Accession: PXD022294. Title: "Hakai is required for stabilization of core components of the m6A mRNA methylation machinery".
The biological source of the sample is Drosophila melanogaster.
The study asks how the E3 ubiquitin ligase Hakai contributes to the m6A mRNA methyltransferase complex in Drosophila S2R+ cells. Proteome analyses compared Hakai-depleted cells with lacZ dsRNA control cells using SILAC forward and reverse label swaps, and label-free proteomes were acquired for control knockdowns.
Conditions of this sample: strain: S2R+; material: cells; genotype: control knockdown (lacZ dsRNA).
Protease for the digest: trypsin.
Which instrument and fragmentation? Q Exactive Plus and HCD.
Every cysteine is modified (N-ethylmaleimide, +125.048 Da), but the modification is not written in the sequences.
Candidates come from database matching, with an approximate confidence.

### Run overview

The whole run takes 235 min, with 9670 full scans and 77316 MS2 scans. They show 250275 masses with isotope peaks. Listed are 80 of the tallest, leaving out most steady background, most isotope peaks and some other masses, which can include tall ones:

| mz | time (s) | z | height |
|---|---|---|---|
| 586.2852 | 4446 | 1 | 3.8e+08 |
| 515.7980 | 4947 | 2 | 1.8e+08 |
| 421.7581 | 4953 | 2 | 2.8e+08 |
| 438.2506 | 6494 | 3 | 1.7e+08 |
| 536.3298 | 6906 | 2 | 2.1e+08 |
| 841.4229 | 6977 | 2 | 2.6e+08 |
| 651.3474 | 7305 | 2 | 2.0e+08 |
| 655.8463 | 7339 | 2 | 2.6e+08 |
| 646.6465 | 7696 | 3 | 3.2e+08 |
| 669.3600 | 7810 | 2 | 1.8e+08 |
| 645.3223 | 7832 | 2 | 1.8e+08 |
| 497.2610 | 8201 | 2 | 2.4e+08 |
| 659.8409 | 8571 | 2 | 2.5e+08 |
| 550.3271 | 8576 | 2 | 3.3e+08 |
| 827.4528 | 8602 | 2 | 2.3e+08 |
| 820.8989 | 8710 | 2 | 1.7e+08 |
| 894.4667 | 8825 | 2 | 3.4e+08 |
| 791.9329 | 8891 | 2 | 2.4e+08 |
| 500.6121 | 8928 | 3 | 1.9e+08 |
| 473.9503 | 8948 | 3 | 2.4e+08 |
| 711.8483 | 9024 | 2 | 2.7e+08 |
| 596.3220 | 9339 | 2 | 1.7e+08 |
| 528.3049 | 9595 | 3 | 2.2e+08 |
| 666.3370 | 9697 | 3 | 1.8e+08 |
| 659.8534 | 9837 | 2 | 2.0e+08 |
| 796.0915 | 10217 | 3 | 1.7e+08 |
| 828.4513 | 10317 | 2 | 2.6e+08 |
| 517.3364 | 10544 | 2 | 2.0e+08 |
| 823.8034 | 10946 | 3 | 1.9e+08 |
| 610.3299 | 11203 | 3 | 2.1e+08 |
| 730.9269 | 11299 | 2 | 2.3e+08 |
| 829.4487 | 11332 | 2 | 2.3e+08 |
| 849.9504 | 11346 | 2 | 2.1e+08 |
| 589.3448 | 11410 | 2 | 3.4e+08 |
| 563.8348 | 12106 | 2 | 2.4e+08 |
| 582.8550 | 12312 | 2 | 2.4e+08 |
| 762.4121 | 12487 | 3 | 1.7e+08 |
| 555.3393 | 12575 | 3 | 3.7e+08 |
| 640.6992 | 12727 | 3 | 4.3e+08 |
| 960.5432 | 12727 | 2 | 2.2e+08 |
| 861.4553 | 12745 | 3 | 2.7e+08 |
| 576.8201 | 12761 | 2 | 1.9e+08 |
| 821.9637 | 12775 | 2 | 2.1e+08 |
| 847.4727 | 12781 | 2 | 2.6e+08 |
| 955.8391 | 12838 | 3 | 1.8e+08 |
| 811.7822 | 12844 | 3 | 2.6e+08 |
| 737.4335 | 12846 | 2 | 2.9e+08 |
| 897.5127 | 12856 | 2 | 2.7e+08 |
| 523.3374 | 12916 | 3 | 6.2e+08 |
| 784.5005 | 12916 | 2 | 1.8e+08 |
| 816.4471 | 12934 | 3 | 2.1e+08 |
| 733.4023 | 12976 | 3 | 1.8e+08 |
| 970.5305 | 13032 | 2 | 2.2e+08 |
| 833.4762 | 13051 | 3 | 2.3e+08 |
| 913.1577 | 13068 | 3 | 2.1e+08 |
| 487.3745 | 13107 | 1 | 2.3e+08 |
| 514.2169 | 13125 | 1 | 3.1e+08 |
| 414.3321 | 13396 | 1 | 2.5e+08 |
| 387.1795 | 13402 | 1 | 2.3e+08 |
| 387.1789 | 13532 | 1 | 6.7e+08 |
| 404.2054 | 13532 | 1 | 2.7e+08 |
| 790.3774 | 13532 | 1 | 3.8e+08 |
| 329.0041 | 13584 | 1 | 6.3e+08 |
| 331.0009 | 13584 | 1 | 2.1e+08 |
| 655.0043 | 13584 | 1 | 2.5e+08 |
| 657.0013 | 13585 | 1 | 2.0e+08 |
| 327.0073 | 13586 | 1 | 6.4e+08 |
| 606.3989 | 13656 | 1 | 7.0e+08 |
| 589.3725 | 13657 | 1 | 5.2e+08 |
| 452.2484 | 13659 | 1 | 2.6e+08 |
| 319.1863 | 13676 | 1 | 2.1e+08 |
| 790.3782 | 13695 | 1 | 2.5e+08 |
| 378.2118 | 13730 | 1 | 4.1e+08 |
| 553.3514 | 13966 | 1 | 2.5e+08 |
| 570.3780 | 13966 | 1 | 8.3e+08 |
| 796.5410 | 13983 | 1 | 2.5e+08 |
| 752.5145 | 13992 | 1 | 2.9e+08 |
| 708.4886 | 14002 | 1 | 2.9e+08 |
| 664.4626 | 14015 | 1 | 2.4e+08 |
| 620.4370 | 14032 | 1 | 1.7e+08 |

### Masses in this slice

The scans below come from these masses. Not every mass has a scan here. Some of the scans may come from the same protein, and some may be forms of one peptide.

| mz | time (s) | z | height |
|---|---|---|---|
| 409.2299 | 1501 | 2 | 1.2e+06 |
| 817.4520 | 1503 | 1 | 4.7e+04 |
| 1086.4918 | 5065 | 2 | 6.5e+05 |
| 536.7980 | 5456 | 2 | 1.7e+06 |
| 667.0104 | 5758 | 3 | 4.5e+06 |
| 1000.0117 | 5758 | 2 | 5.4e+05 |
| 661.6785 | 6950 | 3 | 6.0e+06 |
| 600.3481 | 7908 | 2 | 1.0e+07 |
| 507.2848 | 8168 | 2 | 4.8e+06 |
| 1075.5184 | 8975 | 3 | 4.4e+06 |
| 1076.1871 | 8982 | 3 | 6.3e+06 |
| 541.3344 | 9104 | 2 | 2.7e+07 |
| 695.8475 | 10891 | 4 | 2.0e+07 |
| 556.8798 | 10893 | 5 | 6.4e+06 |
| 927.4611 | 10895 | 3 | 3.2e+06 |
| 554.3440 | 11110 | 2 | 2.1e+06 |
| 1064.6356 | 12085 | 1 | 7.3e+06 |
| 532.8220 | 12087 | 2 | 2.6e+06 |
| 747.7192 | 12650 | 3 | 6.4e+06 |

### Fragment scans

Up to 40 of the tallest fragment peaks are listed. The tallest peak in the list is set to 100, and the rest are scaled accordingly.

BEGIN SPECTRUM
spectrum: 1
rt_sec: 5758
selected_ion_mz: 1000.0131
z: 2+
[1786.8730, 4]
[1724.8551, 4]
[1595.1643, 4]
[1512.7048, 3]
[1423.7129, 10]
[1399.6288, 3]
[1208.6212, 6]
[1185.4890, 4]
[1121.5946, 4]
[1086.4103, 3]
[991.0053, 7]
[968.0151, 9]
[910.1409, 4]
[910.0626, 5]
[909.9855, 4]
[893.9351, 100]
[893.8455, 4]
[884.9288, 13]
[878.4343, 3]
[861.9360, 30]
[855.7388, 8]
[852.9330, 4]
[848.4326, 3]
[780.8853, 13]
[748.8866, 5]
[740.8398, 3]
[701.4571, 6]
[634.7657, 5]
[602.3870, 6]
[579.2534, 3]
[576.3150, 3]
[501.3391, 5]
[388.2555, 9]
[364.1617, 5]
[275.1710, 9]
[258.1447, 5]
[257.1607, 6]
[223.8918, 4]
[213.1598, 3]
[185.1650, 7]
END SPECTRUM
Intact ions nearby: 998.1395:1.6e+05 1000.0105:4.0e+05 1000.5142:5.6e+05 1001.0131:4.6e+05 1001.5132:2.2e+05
Rank 1: VIPEHSQSGTM(ox)DVTLLQK
Assignment confidence: very high
Assignments: {"a2": 185.17, "b2": 213.16, "y2-H2O": 257.16, "y2-NH3": 258.14, "y2": 275.17, "PEH internal": 364.16, "y3": 388.26, "y4": 501.34, "b5": 576.32, "PEHSQ internal": 579.25, "y5": 602.39, "y6": 701.46, "b14-H2O^2+": 740.84, "y14-CH4SO^2+": 748.89, "y14^2+": 780.89, "y16-CH4SO^2+": 861.94, "b8": 878.43, "y16-H2O^2+": 884.93, "y16^2+": 893.94, "prec-CH4SO^2+": 968.02, "prec-H2O^2+": 991.01, "y10": 1121.59, "y11": 1208.62, "y13": 1423.71, "b16": 1724.86, "y16": 1786.87}

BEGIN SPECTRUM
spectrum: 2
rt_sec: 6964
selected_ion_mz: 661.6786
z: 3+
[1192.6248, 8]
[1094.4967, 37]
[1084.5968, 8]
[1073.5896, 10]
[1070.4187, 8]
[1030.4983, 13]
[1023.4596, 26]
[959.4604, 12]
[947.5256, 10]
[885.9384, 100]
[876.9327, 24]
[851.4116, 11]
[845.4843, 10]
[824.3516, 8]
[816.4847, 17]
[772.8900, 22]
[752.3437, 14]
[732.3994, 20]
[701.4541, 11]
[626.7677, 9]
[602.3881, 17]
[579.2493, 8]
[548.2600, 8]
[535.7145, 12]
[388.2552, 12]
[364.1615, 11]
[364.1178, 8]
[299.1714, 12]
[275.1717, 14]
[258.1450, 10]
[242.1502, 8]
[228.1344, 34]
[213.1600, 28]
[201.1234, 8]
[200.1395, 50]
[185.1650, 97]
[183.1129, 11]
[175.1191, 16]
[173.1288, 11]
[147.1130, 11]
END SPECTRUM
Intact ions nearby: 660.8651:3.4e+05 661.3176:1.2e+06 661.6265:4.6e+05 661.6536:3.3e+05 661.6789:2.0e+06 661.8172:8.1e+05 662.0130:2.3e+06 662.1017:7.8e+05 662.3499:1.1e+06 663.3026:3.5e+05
Compared with scan 1, the neutral mass is about 16.00 Da lighter. Shared peaks include scan 1's b2, y2, y3, y5 and y6. Moved by the same mass, divided by the ion's charge: scan 1's y11 to 1192.62, y14^2+ to 772.89, y16^2+ to 885.94.
Rank 1: VIPEHSQSGTMDVTLLQK
Assignment confidence: very high
Assignments: {"y1": 147.11, "VT-CO internal": 173.13, "VT-H2O internal": 183.11, "a2": 185.17, "VT internal": 201.12, "b2": 213.16, "LQ internal": 242.15, "y2-NH3": 258.15, "y2": 275.17, "PEH internal": 364.16, "y3": 388.26, "PEHSQ internal": 579.25, "y5": 602.39, "y6": 701.45, "y14^2+": 772.89, "y7": 816.48, "y16-H2O^2+": 876.93, "y16^2+": 885.94, "y8": 947.53, "y11": 1192.62}

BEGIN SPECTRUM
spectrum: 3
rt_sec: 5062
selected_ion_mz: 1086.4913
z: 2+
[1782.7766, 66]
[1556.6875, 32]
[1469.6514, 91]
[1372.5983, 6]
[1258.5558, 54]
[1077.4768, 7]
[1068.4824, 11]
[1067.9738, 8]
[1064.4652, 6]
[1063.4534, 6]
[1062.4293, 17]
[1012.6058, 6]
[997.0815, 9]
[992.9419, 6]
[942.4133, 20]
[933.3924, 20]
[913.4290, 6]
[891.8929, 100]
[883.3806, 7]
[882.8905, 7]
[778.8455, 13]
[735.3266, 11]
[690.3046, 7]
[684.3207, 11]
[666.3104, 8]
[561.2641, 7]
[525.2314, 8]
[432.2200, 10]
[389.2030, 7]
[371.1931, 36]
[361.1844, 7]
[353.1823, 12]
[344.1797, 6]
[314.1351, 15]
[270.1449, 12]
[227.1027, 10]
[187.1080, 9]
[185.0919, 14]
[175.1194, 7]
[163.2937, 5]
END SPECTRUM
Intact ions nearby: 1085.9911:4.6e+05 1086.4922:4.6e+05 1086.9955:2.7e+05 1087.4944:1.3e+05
Rank 1: VSTTPESPNPVENEEEAGER isolated at M+1
Assignment confidence: very high
Assignments: {"y1": 175.12, "SP internal": 185.09, "b2": 187.11, "PE internal": 227.10, "b3-H2O": 270.14, "PES internal": 314.14, "y3": 361.18, "b4-H2O": 371.19, "b4": 389.20, "y4": 432.22, "PESPN internal": 525.23, "y5": 561.26, "b7-H2O": 684.32, "y6": 690.30, "y13^2+": 735.33, "y14^2+": 778.85, "y16-H2O^2+": 882.89, "y16-NH3^2+": 883.38, "y16^2+": 891.89, "b9": 913.43, "y8": 933.39, "y17^2+": 942.41, "y18^2+": 992.94, "y9": 1062.43, "prec-NH3^2+": 1077.48, "y11": 1258.56, "y12": 1372.60, "y13": 1469.65, "y14": 1556.69, "y16": 1782.78}

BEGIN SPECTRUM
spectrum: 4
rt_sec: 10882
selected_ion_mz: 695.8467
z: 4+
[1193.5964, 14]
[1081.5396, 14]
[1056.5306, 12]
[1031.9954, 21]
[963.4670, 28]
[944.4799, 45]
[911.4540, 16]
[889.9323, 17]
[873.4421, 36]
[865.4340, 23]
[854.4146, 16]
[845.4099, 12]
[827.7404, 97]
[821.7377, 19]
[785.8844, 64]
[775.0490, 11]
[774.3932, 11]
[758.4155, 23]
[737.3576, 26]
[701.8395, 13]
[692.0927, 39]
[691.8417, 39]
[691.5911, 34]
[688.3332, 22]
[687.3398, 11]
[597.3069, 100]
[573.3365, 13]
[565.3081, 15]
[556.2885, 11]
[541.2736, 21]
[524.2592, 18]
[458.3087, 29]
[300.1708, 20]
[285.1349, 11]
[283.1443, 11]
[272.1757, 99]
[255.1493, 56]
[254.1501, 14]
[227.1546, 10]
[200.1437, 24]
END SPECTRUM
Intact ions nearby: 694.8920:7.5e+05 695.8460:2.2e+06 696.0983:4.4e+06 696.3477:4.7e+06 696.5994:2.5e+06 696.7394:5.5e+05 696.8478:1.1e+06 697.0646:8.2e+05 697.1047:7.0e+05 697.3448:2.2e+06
Rank 1: WLGTLFHFAHPASSFHADNADAVLR
Assignment confidence: very high
Assignments: {"a2": 272.18, "FH internal": 285.13, "b2": 300.17, "y4": 458.31, "y15^3+": 524.26, "y10^2+": 541.27, "y5": 573.34, "y19^3+": 688.33, "prec-NH3^4+": 691.59, "prec-NH3^4+ isotope": 691.84, "prec-NH3^4+ 2nd isotope": 692.09, "y13^2+": 701.84, "y14^2+": 737.36, "y7": 758.42, "y21^3+": 775.05, "y15^2+": 785.88, "y23^3+": 827.74, "y16-H2O^2+": 845.41, "y16^2+": 854.41, "y24^3+": 865.43, "y8": 873.44, "y17^2+": 889.93, "y9": 944.48, "y18^2+": 963.47, "y19^2+": 1032.00, "y10": 1081.54}

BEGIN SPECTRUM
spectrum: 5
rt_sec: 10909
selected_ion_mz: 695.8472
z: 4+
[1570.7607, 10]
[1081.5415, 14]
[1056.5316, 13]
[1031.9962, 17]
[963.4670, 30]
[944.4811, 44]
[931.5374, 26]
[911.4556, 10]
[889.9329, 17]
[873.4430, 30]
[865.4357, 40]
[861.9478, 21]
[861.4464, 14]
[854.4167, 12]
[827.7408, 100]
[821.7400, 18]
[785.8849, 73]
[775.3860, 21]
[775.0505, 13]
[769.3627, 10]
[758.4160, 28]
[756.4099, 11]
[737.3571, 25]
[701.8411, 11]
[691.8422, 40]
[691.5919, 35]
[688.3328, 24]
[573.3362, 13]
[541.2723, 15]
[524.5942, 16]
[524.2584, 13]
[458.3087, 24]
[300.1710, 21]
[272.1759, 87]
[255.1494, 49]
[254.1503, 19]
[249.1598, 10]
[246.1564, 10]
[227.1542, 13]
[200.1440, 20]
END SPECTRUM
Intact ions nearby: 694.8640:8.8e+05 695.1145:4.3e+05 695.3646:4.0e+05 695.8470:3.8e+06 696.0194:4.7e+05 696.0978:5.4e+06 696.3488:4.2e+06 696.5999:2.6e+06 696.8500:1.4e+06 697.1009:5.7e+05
The same precursor as scan 4 and at about the same time. Shared peaks include that scan's y16^2+, y17^2+, y18^2+, y19^2+, y19^3+, y21^3+, y23^3+ and y24^3+.
Rank 1: WLGTLFHFAHPASSFHADNADAVLR
Assignment confidence: very high
Assignments: {"a2": 272.18, "b2": 300.17, "y4": 458.31, "y15^3+": 524.26, "y15^3+ isotope": 524.59, "y10^2+": 541.27, "y5": 573.34, "y19^3+": 688.33, "prec-NH3^4+": 691.59, "prec-NH3^4+ isotope": 691.84, "y13^2+": 701.84, "y14^2+": 737.36, "y7": 758.42, "y21^3+": 775.05, "y21^3+ isotope": 775.39, "y15^2+": 785.88, "y23^3+": 827.74, "y16^2+": 854.42, "y24^3+": 865.44, "y8": 873.44, "y17^2+": 889.93, "y9": 944.48, "y18^2+": 963.47, "y19^2+": 1032.00, "y10": 1081.54, "y15": 1570.76}

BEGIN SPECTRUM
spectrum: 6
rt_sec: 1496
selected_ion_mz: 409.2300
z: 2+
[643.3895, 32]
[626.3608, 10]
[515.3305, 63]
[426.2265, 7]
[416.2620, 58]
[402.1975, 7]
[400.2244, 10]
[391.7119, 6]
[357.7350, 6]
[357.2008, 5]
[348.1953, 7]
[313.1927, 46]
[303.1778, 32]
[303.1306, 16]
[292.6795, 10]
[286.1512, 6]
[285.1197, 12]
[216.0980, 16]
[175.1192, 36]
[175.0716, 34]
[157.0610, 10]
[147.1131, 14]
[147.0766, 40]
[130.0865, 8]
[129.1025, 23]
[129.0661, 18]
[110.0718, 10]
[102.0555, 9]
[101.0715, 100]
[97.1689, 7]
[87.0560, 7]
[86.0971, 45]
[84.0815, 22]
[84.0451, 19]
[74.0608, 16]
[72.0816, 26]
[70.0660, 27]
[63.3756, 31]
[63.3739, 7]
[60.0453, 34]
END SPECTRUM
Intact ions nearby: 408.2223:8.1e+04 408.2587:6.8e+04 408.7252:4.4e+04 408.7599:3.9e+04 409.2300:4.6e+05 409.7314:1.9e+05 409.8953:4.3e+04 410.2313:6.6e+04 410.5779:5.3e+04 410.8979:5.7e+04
Rank 1: SSQVLQR
Assignment confidence: very high
Assignments: {"a1": 60.05, "imm V": 72.08, "imm Q-NH3": 84.05, "imm L/I": 86.10, "imm Q": 101.07, "a2": 147.08, "b2-H2O": 157.06, "b2": 175.07, "y1": 175.12, "SQ internal": 216.10, "b3-H2O": 285.12, "y2-NH3": 286.15, "b3": 303.13, "y2": 303.18, "y6-NH3^2+": 357.20, "prec-H2O^2+": 400.22, "b4": 402.20, "y3": 416.26, "y4": 515.33, "y5-NH3": 626.36, "y5": 643.39}

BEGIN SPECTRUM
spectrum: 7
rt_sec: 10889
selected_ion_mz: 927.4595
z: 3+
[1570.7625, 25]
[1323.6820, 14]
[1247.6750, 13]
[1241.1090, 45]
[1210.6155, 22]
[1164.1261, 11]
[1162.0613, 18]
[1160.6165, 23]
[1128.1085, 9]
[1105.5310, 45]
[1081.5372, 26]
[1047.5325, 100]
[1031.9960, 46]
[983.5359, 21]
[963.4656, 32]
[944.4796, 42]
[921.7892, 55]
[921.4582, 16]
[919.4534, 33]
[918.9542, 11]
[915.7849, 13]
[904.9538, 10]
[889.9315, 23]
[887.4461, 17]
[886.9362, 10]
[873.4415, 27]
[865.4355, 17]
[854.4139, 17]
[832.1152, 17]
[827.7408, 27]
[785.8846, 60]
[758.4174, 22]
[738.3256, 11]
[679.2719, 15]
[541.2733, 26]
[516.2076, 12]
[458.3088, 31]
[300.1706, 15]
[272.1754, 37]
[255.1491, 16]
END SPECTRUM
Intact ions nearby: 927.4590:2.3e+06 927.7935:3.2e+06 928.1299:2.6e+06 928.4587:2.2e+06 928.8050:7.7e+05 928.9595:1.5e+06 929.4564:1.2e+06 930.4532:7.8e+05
Same neutral mass as scan 4, at another charge and at about the same time. Shared peaks include that scan's y10^2+, y15^2+, y16^2+, y17^2+, y18^2+, y19^2+, y23^3+ and y24^3+.
Rank 1: WLGTLFHFAHPASSFHADNADAVLR
Assignment confidence: very high
Assignments: {"a2": 272.18, "b2": 300.17, "y4": 458.31, "y10^2+": 541.27, "y7": 758.42, "y15^2+": 785.88, "y23^3+": 827.74, "y16^2+": 854.41, "y24^3+": 865.44, "y8": 873.44, "y17^2+": 889.93, "b16^2+": 918.95, "prec-H2O^3+": 921.46, "prec-NH3^3+": 921.79, "y9": 944.48, "y18^2+": 963.47, "y19^2+": 1032.00, "y10": 1081.54, "y20^2+": 1105.53, "b10": 1210.62, "y23^2+": 1241.11, "y15": 1570.76}

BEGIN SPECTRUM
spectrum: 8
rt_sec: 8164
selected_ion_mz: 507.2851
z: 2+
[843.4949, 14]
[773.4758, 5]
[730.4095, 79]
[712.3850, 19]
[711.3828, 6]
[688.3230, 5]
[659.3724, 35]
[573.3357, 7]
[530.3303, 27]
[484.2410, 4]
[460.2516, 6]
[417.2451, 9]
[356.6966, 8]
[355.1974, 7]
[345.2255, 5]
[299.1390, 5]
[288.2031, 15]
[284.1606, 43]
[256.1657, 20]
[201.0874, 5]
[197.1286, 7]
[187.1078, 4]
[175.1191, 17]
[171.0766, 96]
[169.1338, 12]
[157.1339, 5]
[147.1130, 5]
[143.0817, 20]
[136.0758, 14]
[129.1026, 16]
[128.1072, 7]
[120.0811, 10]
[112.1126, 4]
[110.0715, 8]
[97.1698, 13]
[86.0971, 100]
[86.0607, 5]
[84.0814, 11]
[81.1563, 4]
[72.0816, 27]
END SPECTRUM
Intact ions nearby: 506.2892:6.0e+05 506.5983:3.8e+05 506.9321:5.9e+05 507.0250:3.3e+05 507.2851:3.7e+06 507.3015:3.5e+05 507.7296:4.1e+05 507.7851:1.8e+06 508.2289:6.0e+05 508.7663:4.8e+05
Rank 1: (+26)-SGLAELELR
Assignment confidence: high
Assignments: {"a1": 86.06, "imm L/I": 86.10, "a2": 143.08, "b2": 171.08, "y1": 175.12, "AE internal": 201.09, "a3": 256.17, "b3": 284.16, "y2": 288.20, "b4": 355.20, "y3": 417.25, "b5": 484.24, "y4": 530.33, "y5": 659.37, "y6": 730.41, "y7": 843.49}

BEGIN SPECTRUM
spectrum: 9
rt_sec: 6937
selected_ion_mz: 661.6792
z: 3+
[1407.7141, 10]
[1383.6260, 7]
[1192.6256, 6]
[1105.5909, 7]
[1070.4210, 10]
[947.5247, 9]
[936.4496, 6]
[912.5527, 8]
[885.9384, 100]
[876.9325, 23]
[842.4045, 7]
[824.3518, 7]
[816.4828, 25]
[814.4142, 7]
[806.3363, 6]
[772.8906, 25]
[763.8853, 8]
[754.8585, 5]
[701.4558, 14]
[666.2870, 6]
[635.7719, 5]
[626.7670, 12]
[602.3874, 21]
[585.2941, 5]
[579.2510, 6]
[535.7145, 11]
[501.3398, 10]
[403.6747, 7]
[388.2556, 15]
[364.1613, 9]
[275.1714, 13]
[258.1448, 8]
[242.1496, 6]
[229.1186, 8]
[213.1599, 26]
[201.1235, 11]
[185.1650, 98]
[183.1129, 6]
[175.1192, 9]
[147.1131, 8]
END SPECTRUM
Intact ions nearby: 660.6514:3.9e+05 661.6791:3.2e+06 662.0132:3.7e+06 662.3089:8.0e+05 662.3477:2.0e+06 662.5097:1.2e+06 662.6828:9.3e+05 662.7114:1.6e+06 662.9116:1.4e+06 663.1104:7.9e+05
Same precursor as scan 2 and at about the same time. Recurring here: scan 2's y3, y5, y6, y7, y8, y11, y14^2+ and y16^2+.
Rank 1: VIPEHSQSGTMDVTLLQK
Assignment confidence: very high
Assignments: {"y1": 147.11, "VT-H2O internal": 183.11, "a2": 185.17, "VT internal": 201.12, "b2": 213.16, "LQ internal": 242.15, "y2-NH3": 258.14, "y2": 275.17, "PEH internal": 364.16, "y3": 388.26, "y4": 501.34, "PEHSQ internal": 579.25, "y5": 602.39, "PEHSQS internal": 666.29, "y6": 701.46, "y14-H2O^2+": 763.89, "y14^2+": 772.89, "y7": 816.48, "y16-H2O^2+": 876.93, "y16^2+": 885.94, "y8": 947.52, "y10": 1105.59, "y11": 1192.63, "y13": 1407.71}

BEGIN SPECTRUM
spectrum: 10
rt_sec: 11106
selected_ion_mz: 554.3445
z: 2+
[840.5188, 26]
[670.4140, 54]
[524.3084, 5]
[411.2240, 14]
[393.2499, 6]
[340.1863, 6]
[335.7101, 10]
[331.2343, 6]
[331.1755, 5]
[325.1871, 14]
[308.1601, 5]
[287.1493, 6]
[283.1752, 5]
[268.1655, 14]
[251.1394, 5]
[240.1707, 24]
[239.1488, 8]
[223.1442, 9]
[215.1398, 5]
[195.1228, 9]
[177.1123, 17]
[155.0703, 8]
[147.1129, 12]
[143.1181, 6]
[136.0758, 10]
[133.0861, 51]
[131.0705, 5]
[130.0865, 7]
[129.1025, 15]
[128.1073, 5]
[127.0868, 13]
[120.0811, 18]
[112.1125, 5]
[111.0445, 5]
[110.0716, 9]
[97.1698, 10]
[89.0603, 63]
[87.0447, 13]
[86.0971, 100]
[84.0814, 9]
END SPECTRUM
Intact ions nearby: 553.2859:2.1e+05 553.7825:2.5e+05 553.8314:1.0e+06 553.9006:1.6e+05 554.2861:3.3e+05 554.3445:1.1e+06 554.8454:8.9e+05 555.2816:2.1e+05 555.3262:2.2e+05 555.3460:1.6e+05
Rank 1: (+26)-QLGIPLEAIK
Assignment confidence: moderate
Assignments: {"imm K-NH3": 84.08, "imm L/I": 86.10, "a1": 127.09, "y1-H2O": 129.10, "y1-NH3": 130.09, "y1": 147.11, "a2": 240.17, "b2-NH3": 251.14, "b2": 268.17, "b3-NH3": 308.16, "b3": 325.19, "y3": 331.23, "y6^2+": 335.71, "PLE internal": 340.19, "PLEA internal": 411.22, "PLEAI internal": 524.31, "y6": 670.41, "y8": 840.52}

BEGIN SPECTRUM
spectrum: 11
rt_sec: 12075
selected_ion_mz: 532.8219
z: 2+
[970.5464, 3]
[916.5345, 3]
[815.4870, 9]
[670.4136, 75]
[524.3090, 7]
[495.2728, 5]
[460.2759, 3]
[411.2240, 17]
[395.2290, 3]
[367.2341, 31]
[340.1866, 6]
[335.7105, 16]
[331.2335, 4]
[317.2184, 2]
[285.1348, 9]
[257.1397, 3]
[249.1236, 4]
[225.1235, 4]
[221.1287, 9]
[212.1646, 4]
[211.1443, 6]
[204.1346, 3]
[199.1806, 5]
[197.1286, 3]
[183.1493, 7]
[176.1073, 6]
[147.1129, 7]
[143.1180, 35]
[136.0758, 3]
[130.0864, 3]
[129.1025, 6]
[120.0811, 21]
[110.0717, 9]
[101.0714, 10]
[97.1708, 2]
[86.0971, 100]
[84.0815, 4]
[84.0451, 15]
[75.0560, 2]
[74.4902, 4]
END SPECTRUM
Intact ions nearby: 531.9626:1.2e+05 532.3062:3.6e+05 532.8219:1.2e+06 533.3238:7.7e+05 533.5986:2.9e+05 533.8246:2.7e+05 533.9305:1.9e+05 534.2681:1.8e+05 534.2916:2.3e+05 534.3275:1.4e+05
Rank 1: (pyro)-QLGIPLEAIK
Assignment confidence: very high
Assignments: {"a1": 84.05, "imm K-NH3": 84.08, "imm L/I": 86.10, "imm Q": 101.07, "y1-H2O": 129.10, "y1-NH3": 130.09, "y1": 147.11, "IP-CO internal": 183.15, "a2": 197.13, "IP internal": 211.14, "b2": 225.12, "y3": 331.23, "y6^2+": 335.71, "PLE internal": 340.19, "a4": 367.23, "b4": 395.23, "PLEA internal": 411.22, "y4": 460.28, "prec-NH3^2+": 524.31, "y6": 670.41}

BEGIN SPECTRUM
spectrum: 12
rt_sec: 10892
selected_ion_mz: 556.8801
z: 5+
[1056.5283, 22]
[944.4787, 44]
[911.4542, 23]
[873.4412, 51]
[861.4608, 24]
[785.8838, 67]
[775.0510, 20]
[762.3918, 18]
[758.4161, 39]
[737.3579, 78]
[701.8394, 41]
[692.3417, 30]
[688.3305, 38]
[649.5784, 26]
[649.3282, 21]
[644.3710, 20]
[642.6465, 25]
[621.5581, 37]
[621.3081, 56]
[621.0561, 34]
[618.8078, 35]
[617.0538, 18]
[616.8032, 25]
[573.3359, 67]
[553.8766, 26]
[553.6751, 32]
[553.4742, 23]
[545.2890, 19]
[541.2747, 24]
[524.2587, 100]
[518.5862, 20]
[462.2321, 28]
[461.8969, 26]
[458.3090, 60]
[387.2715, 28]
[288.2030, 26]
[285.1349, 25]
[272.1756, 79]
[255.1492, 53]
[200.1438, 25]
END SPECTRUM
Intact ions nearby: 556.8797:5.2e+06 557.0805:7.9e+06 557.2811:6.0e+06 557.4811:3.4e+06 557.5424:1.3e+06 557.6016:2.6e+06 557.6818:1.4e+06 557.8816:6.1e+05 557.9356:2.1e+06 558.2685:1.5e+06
Same neutral mass as scan 5, in a different charge state and at about the same time. Shared peaks include scan 5's y9, y10^2+, y13^2+, y14^2+, y15^2+, y15^3+, y19^3+ and y21^3+.
Rank 1: WLGTLFHFAHPASSFHADNADAVLR
Assignment confidence: very high
Assignments: {"a2": 272.18, "FH internal": 285.13, "y2": 288.20, "y3": 387.27, "y4": 458.31, "y15^3+": 524.26, "y10^2+": 541.27, "LFHF internal": 545.29, "prec-NH3^5+": 553.47, "prec-NH3^5+ isotope": 553.68, "prec-NH3^5+ 2nd isotope": 553.88, "y5": 573.34, "y18^3+": 642.65, "y6": 644.37, "y19^3+": 688.33, "y13^2+": 701.84, "y14^2+": 737.36, "y7": 758.42, "y21^3+": 775.05, "y15^2+": 785.88, "y8": 873.44, "y9": 944.48}

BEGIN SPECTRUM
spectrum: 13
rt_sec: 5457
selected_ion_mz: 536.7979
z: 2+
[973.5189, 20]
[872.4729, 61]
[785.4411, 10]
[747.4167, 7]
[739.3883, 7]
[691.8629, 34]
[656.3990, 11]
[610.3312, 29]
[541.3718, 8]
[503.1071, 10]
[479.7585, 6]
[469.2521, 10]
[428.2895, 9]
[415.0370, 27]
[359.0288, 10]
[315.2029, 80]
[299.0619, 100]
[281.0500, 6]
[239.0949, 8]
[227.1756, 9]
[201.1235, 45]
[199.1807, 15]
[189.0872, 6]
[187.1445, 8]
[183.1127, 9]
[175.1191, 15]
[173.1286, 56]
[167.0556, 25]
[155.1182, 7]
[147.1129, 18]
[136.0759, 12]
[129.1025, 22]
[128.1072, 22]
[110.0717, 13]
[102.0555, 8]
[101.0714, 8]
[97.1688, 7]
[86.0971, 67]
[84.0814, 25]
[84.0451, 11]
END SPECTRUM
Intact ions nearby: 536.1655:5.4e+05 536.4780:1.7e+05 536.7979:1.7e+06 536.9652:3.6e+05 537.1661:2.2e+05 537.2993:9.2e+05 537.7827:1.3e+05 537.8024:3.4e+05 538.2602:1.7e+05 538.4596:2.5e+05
Rank 1: VTSEDLLPAK
Assignment confidence: very high
Assignments: {"imm E-H2O": 84.05, "imm K-NH3": 84.08, "imm L/I": 86.10, "imm E": 102.06, "y1-H2O": 129.10, "y1": 147.11, "a2": 173.13, "b2-H2O": 183.11, "TS internal": 189.09, "LL-CO internal": 199.18, "b2": 201.12, "LL internal": 227.18, "y3": 315.20, "y4": 428.29, "y5": 541.37, "y6": 656.40, "y7": 785.44, "y8": 872.47, "y9": 973.52}

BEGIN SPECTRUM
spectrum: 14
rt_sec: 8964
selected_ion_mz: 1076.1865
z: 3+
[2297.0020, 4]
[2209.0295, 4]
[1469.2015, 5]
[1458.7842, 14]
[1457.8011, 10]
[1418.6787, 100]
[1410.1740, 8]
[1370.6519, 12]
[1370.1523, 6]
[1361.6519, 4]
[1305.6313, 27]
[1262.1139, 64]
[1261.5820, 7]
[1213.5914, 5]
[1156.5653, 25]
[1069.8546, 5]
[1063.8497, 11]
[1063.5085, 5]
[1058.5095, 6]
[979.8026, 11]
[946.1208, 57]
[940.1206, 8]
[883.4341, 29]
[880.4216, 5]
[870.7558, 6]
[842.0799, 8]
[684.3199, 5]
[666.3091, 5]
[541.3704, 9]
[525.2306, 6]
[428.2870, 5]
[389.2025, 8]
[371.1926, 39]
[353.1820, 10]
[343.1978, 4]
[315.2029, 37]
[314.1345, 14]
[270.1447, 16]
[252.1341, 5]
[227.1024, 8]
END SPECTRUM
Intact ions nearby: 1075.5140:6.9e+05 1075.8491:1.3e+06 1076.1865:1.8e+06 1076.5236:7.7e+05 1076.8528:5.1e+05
Rank 1: VSTTPESPNPVENEEEAGERVTSEDLLPAK isolated at M+2
Assignment confidence: high
Assignments: {"PE internal": 227.10, "b3-H2O": 270.14, "PES internal": 314.13, "y3": 315.20, "b4-H2O": 371.19, "b4": 389.20, "y4": 428.29, "PESPN internal": 525.23, "y5": 541.37, "b7-H2O": 684.32, "y27^3+": 979.80, "y19^2+": 1058.51, "prec-NH3^3+": 1069.85, "y21^2+": 1156.57, "y22^2+": 1213.59, "y23^2+": 1262.11, "y24^2+": 1305.63, "y25^2+": 1370.15, "y25^2+ isotope": 1370.65, "y26-NH3^2+": 1410.17, "y26^2+": 1418.68, "y27^2+": 1469.20}

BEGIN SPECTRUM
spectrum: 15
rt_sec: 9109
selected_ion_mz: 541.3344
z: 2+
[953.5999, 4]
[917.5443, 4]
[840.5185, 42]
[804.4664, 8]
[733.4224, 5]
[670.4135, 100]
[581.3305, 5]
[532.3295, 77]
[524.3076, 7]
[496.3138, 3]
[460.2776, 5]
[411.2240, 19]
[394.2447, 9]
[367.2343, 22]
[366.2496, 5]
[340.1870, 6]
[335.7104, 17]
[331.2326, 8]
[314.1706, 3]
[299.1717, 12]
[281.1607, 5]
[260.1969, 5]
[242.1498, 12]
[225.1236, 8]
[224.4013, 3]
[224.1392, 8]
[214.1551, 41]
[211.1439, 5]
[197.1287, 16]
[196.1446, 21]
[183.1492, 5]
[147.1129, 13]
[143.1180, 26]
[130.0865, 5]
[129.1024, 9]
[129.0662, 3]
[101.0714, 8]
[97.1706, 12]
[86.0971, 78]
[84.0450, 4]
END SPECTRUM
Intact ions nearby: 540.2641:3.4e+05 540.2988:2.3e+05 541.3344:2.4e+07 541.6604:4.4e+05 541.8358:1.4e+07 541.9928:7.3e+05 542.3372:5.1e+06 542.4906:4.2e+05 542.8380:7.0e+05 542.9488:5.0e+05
Relative to scan 11, this peptide measures about 17.02 Da heavier. The peaks in common include that scan's y1, y3, y4, y6 and y6^2+. Moved by the same mass: that scan's b2 to 242.15.
Rank 1: QLGIPLEAIK
Assignment confidence: very high
Assignments: {"imm E-H2O": 84.05, "imm L/I": 86.10, "a1": 101.07, "y1-H2O": 129.10, "y1-NH3": 130.09, "y1": 147.11, "IP-CO internal": 183.15, "IP internal": 211.14, "a2": 214.16, "b2-H2O": 224.14, "b2-NH3": 225.12, "b2": 242.15, "y2": 260.20, "b3-H2O": 281.16, "b3": 299.17, "LEA internal": 314.17, "y3": 331.23, "y6^2+": 335.71, "PLE internal": 340.19, "b4-H2O": 394.24, "PLEA internal": 411.22, "y4": 460.28, "PLEAI internal": 524.31, "prec-H2O^2+": 532.33, "y6": 670.41, "b7-H2O": 733.42, "b8-H2O": 804.47, "y8": 840.52, "b9-H2O": 917.54, "y9": 953.60}

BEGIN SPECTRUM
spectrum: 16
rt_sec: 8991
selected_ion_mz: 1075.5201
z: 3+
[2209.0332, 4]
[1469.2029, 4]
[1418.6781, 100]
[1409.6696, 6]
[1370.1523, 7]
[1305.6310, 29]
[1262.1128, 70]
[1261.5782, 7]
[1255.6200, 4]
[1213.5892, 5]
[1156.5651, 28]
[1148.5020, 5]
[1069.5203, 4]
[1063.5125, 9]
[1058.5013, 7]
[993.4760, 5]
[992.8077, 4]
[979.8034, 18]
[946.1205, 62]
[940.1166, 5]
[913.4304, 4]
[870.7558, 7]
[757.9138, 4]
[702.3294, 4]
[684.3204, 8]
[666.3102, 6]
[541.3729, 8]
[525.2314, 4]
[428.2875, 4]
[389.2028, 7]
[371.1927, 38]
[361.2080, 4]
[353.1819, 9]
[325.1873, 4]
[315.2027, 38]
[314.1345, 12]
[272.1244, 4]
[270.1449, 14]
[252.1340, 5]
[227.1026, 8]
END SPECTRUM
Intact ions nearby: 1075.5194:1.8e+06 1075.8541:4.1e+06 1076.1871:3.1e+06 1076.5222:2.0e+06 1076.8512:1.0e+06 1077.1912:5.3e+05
Compared with scan 13, this peptide measures about 2151.96 Da heavier. Shared peaks include that scan's y3, y4 and y5.
Rank 1: VSTTPESPNPVENEEEAGERVTSEDLLPAK
Assignment confidence: high
Assignments: {"PE internal": 227.10, "b3-H2O": 270.14, "PES internal": 314.13, "y3": 315.20, "a4": 361.21, "b4-H2O": 371.19, "b4": 389.20, "y4": 428.29, "PESPN internal": 525.23, "y5": 541.37, "b7-H2O": 684.32, "b7": 702.33, "b9": 913.43, "y27^3+": 979.80, "y19^2+": 1058.50, "prec-H2O^3+": 1069.52, "y21^2+": 1156.57, "y22^2+": 1213.59, "y23^2+": 1262.11, "y24^2+": 1305.63, "y25^2+": 1370.15, "y26-H2O^2+": 1409.67, "y26^2+": 1418.68, "y27^2+": 1469.20}

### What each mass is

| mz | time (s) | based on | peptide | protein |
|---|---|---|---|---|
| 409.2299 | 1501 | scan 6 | SSQVLQR | Pyridoxal-dependent decarboxylase domain-containing protein 1 (Q9VRG8) |
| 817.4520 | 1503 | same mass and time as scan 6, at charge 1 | SSQVLQR | Pyridoxal-dependent decarboxylase domain-containing protein 1 (Q9VRG8) |
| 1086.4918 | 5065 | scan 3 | VSTTPESPNPVENEEEAGER isolated at M+1 | Pyridoxal-dependent decarboxylase domain-containing protein 1 (Q9VRG8) |
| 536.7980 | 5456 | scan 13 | VTSEDLLPAK | Pyridoxal-dependent decarboxylase domain-containing protein 1 (Q9VRG8) |
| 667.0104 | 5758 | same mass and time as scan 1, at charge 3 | VIPEHSQSGTM(ox)DVTLLQK | Pyridoxal-dependent decarboxylase domain-containing protein 1 (Q9VRG8) |
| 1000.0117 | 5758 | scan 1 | VIPEHSQSGTM(ox)DVTLLQK | Pyridoxal-dependent decarboxylase domain-containing protein 1 (Q9VRG8) |
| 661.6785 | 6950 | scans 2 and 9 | VIPEHSQSGTMDVTLLQK | Pyridoxal-dependent decarboxylase domain-containing protein 1 (Q9VRG8) |
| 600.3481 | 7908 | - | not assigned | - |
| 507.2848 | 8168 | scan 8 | (+26)-SGLAELELR | Pyridoxal-dependent decarboxylase domain-containing protein 1 (Q9VRG8) |
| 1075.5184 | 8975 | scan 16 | VSTTPESPNPVENEEEAGERVTSEDLLPAK | Pyridoxal-dependent decarboxylase domain-containing protein 1 (Q9VRG8) |
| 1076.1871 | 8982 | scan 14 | VSTTPESPNPVENEEEAGERVTSEDLLPAK isolated at M+2 | Pyridoxal-dependent decarboxylase domain-containing protein 1 (Q9VRG8) |
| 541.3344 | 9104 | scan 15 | QLGIPLEAIK | Pyridoxal-dependent decarboxylase domain-containing protein 1 (Q9VRG8) |
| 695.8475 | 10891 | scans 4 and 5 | WLGTLFHFAHPASSFHADNADAVLR | Pyridoxal-dependent decarboxylase domain-containing protein 1 (Q9VRG8) |
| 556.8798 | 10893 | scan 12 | WLGTLFHFAHPASSFHADNADAVLR | Pyridoxal-dependent decarboxylase domain-containing protein 1 (Q9VRG8) |
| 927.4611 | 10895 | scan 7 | WLGTLFHFAHPASSFHADNADAVLR | Pyridoxal-dependent decarboxylase domain-containing protein 1 (Q9VRG8) |
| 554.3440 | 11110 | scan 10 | (+26)-QLGIPLEAIK (uncertain) | Pyridoxal-dependent decarboxylase domain-containing protein 1 (Q9VRG8), if the peptide is right |
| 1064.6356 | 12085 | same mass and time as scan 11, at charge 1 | (pyro)-QLGIPLEAIK | Pyridoxal-dependent decarboxylase domain-containing protein 1 (Q9VRG8) |
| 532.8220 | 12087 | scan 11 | (pyro)-QLGIPLEAIK | Pyridoxal-dependent decarboxylase domain-containing protein 1 (Q9VRG8) |
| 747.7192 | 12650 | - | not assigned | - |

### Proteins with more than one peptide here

- Scans 1, 2, 3, 4, 5, 6, 7, 8, 9, 11, 12, 13, 14, 15 and 16: 8 peptides of Pyridoxal-dependent decarboxylase domain-containing protein 1 (Dmel\CG1486, Q9VRG8). These scans cover residues 40-55, 61-90, 160-184 and 227-254 of its 852 residues. Scan 10 may belong here too.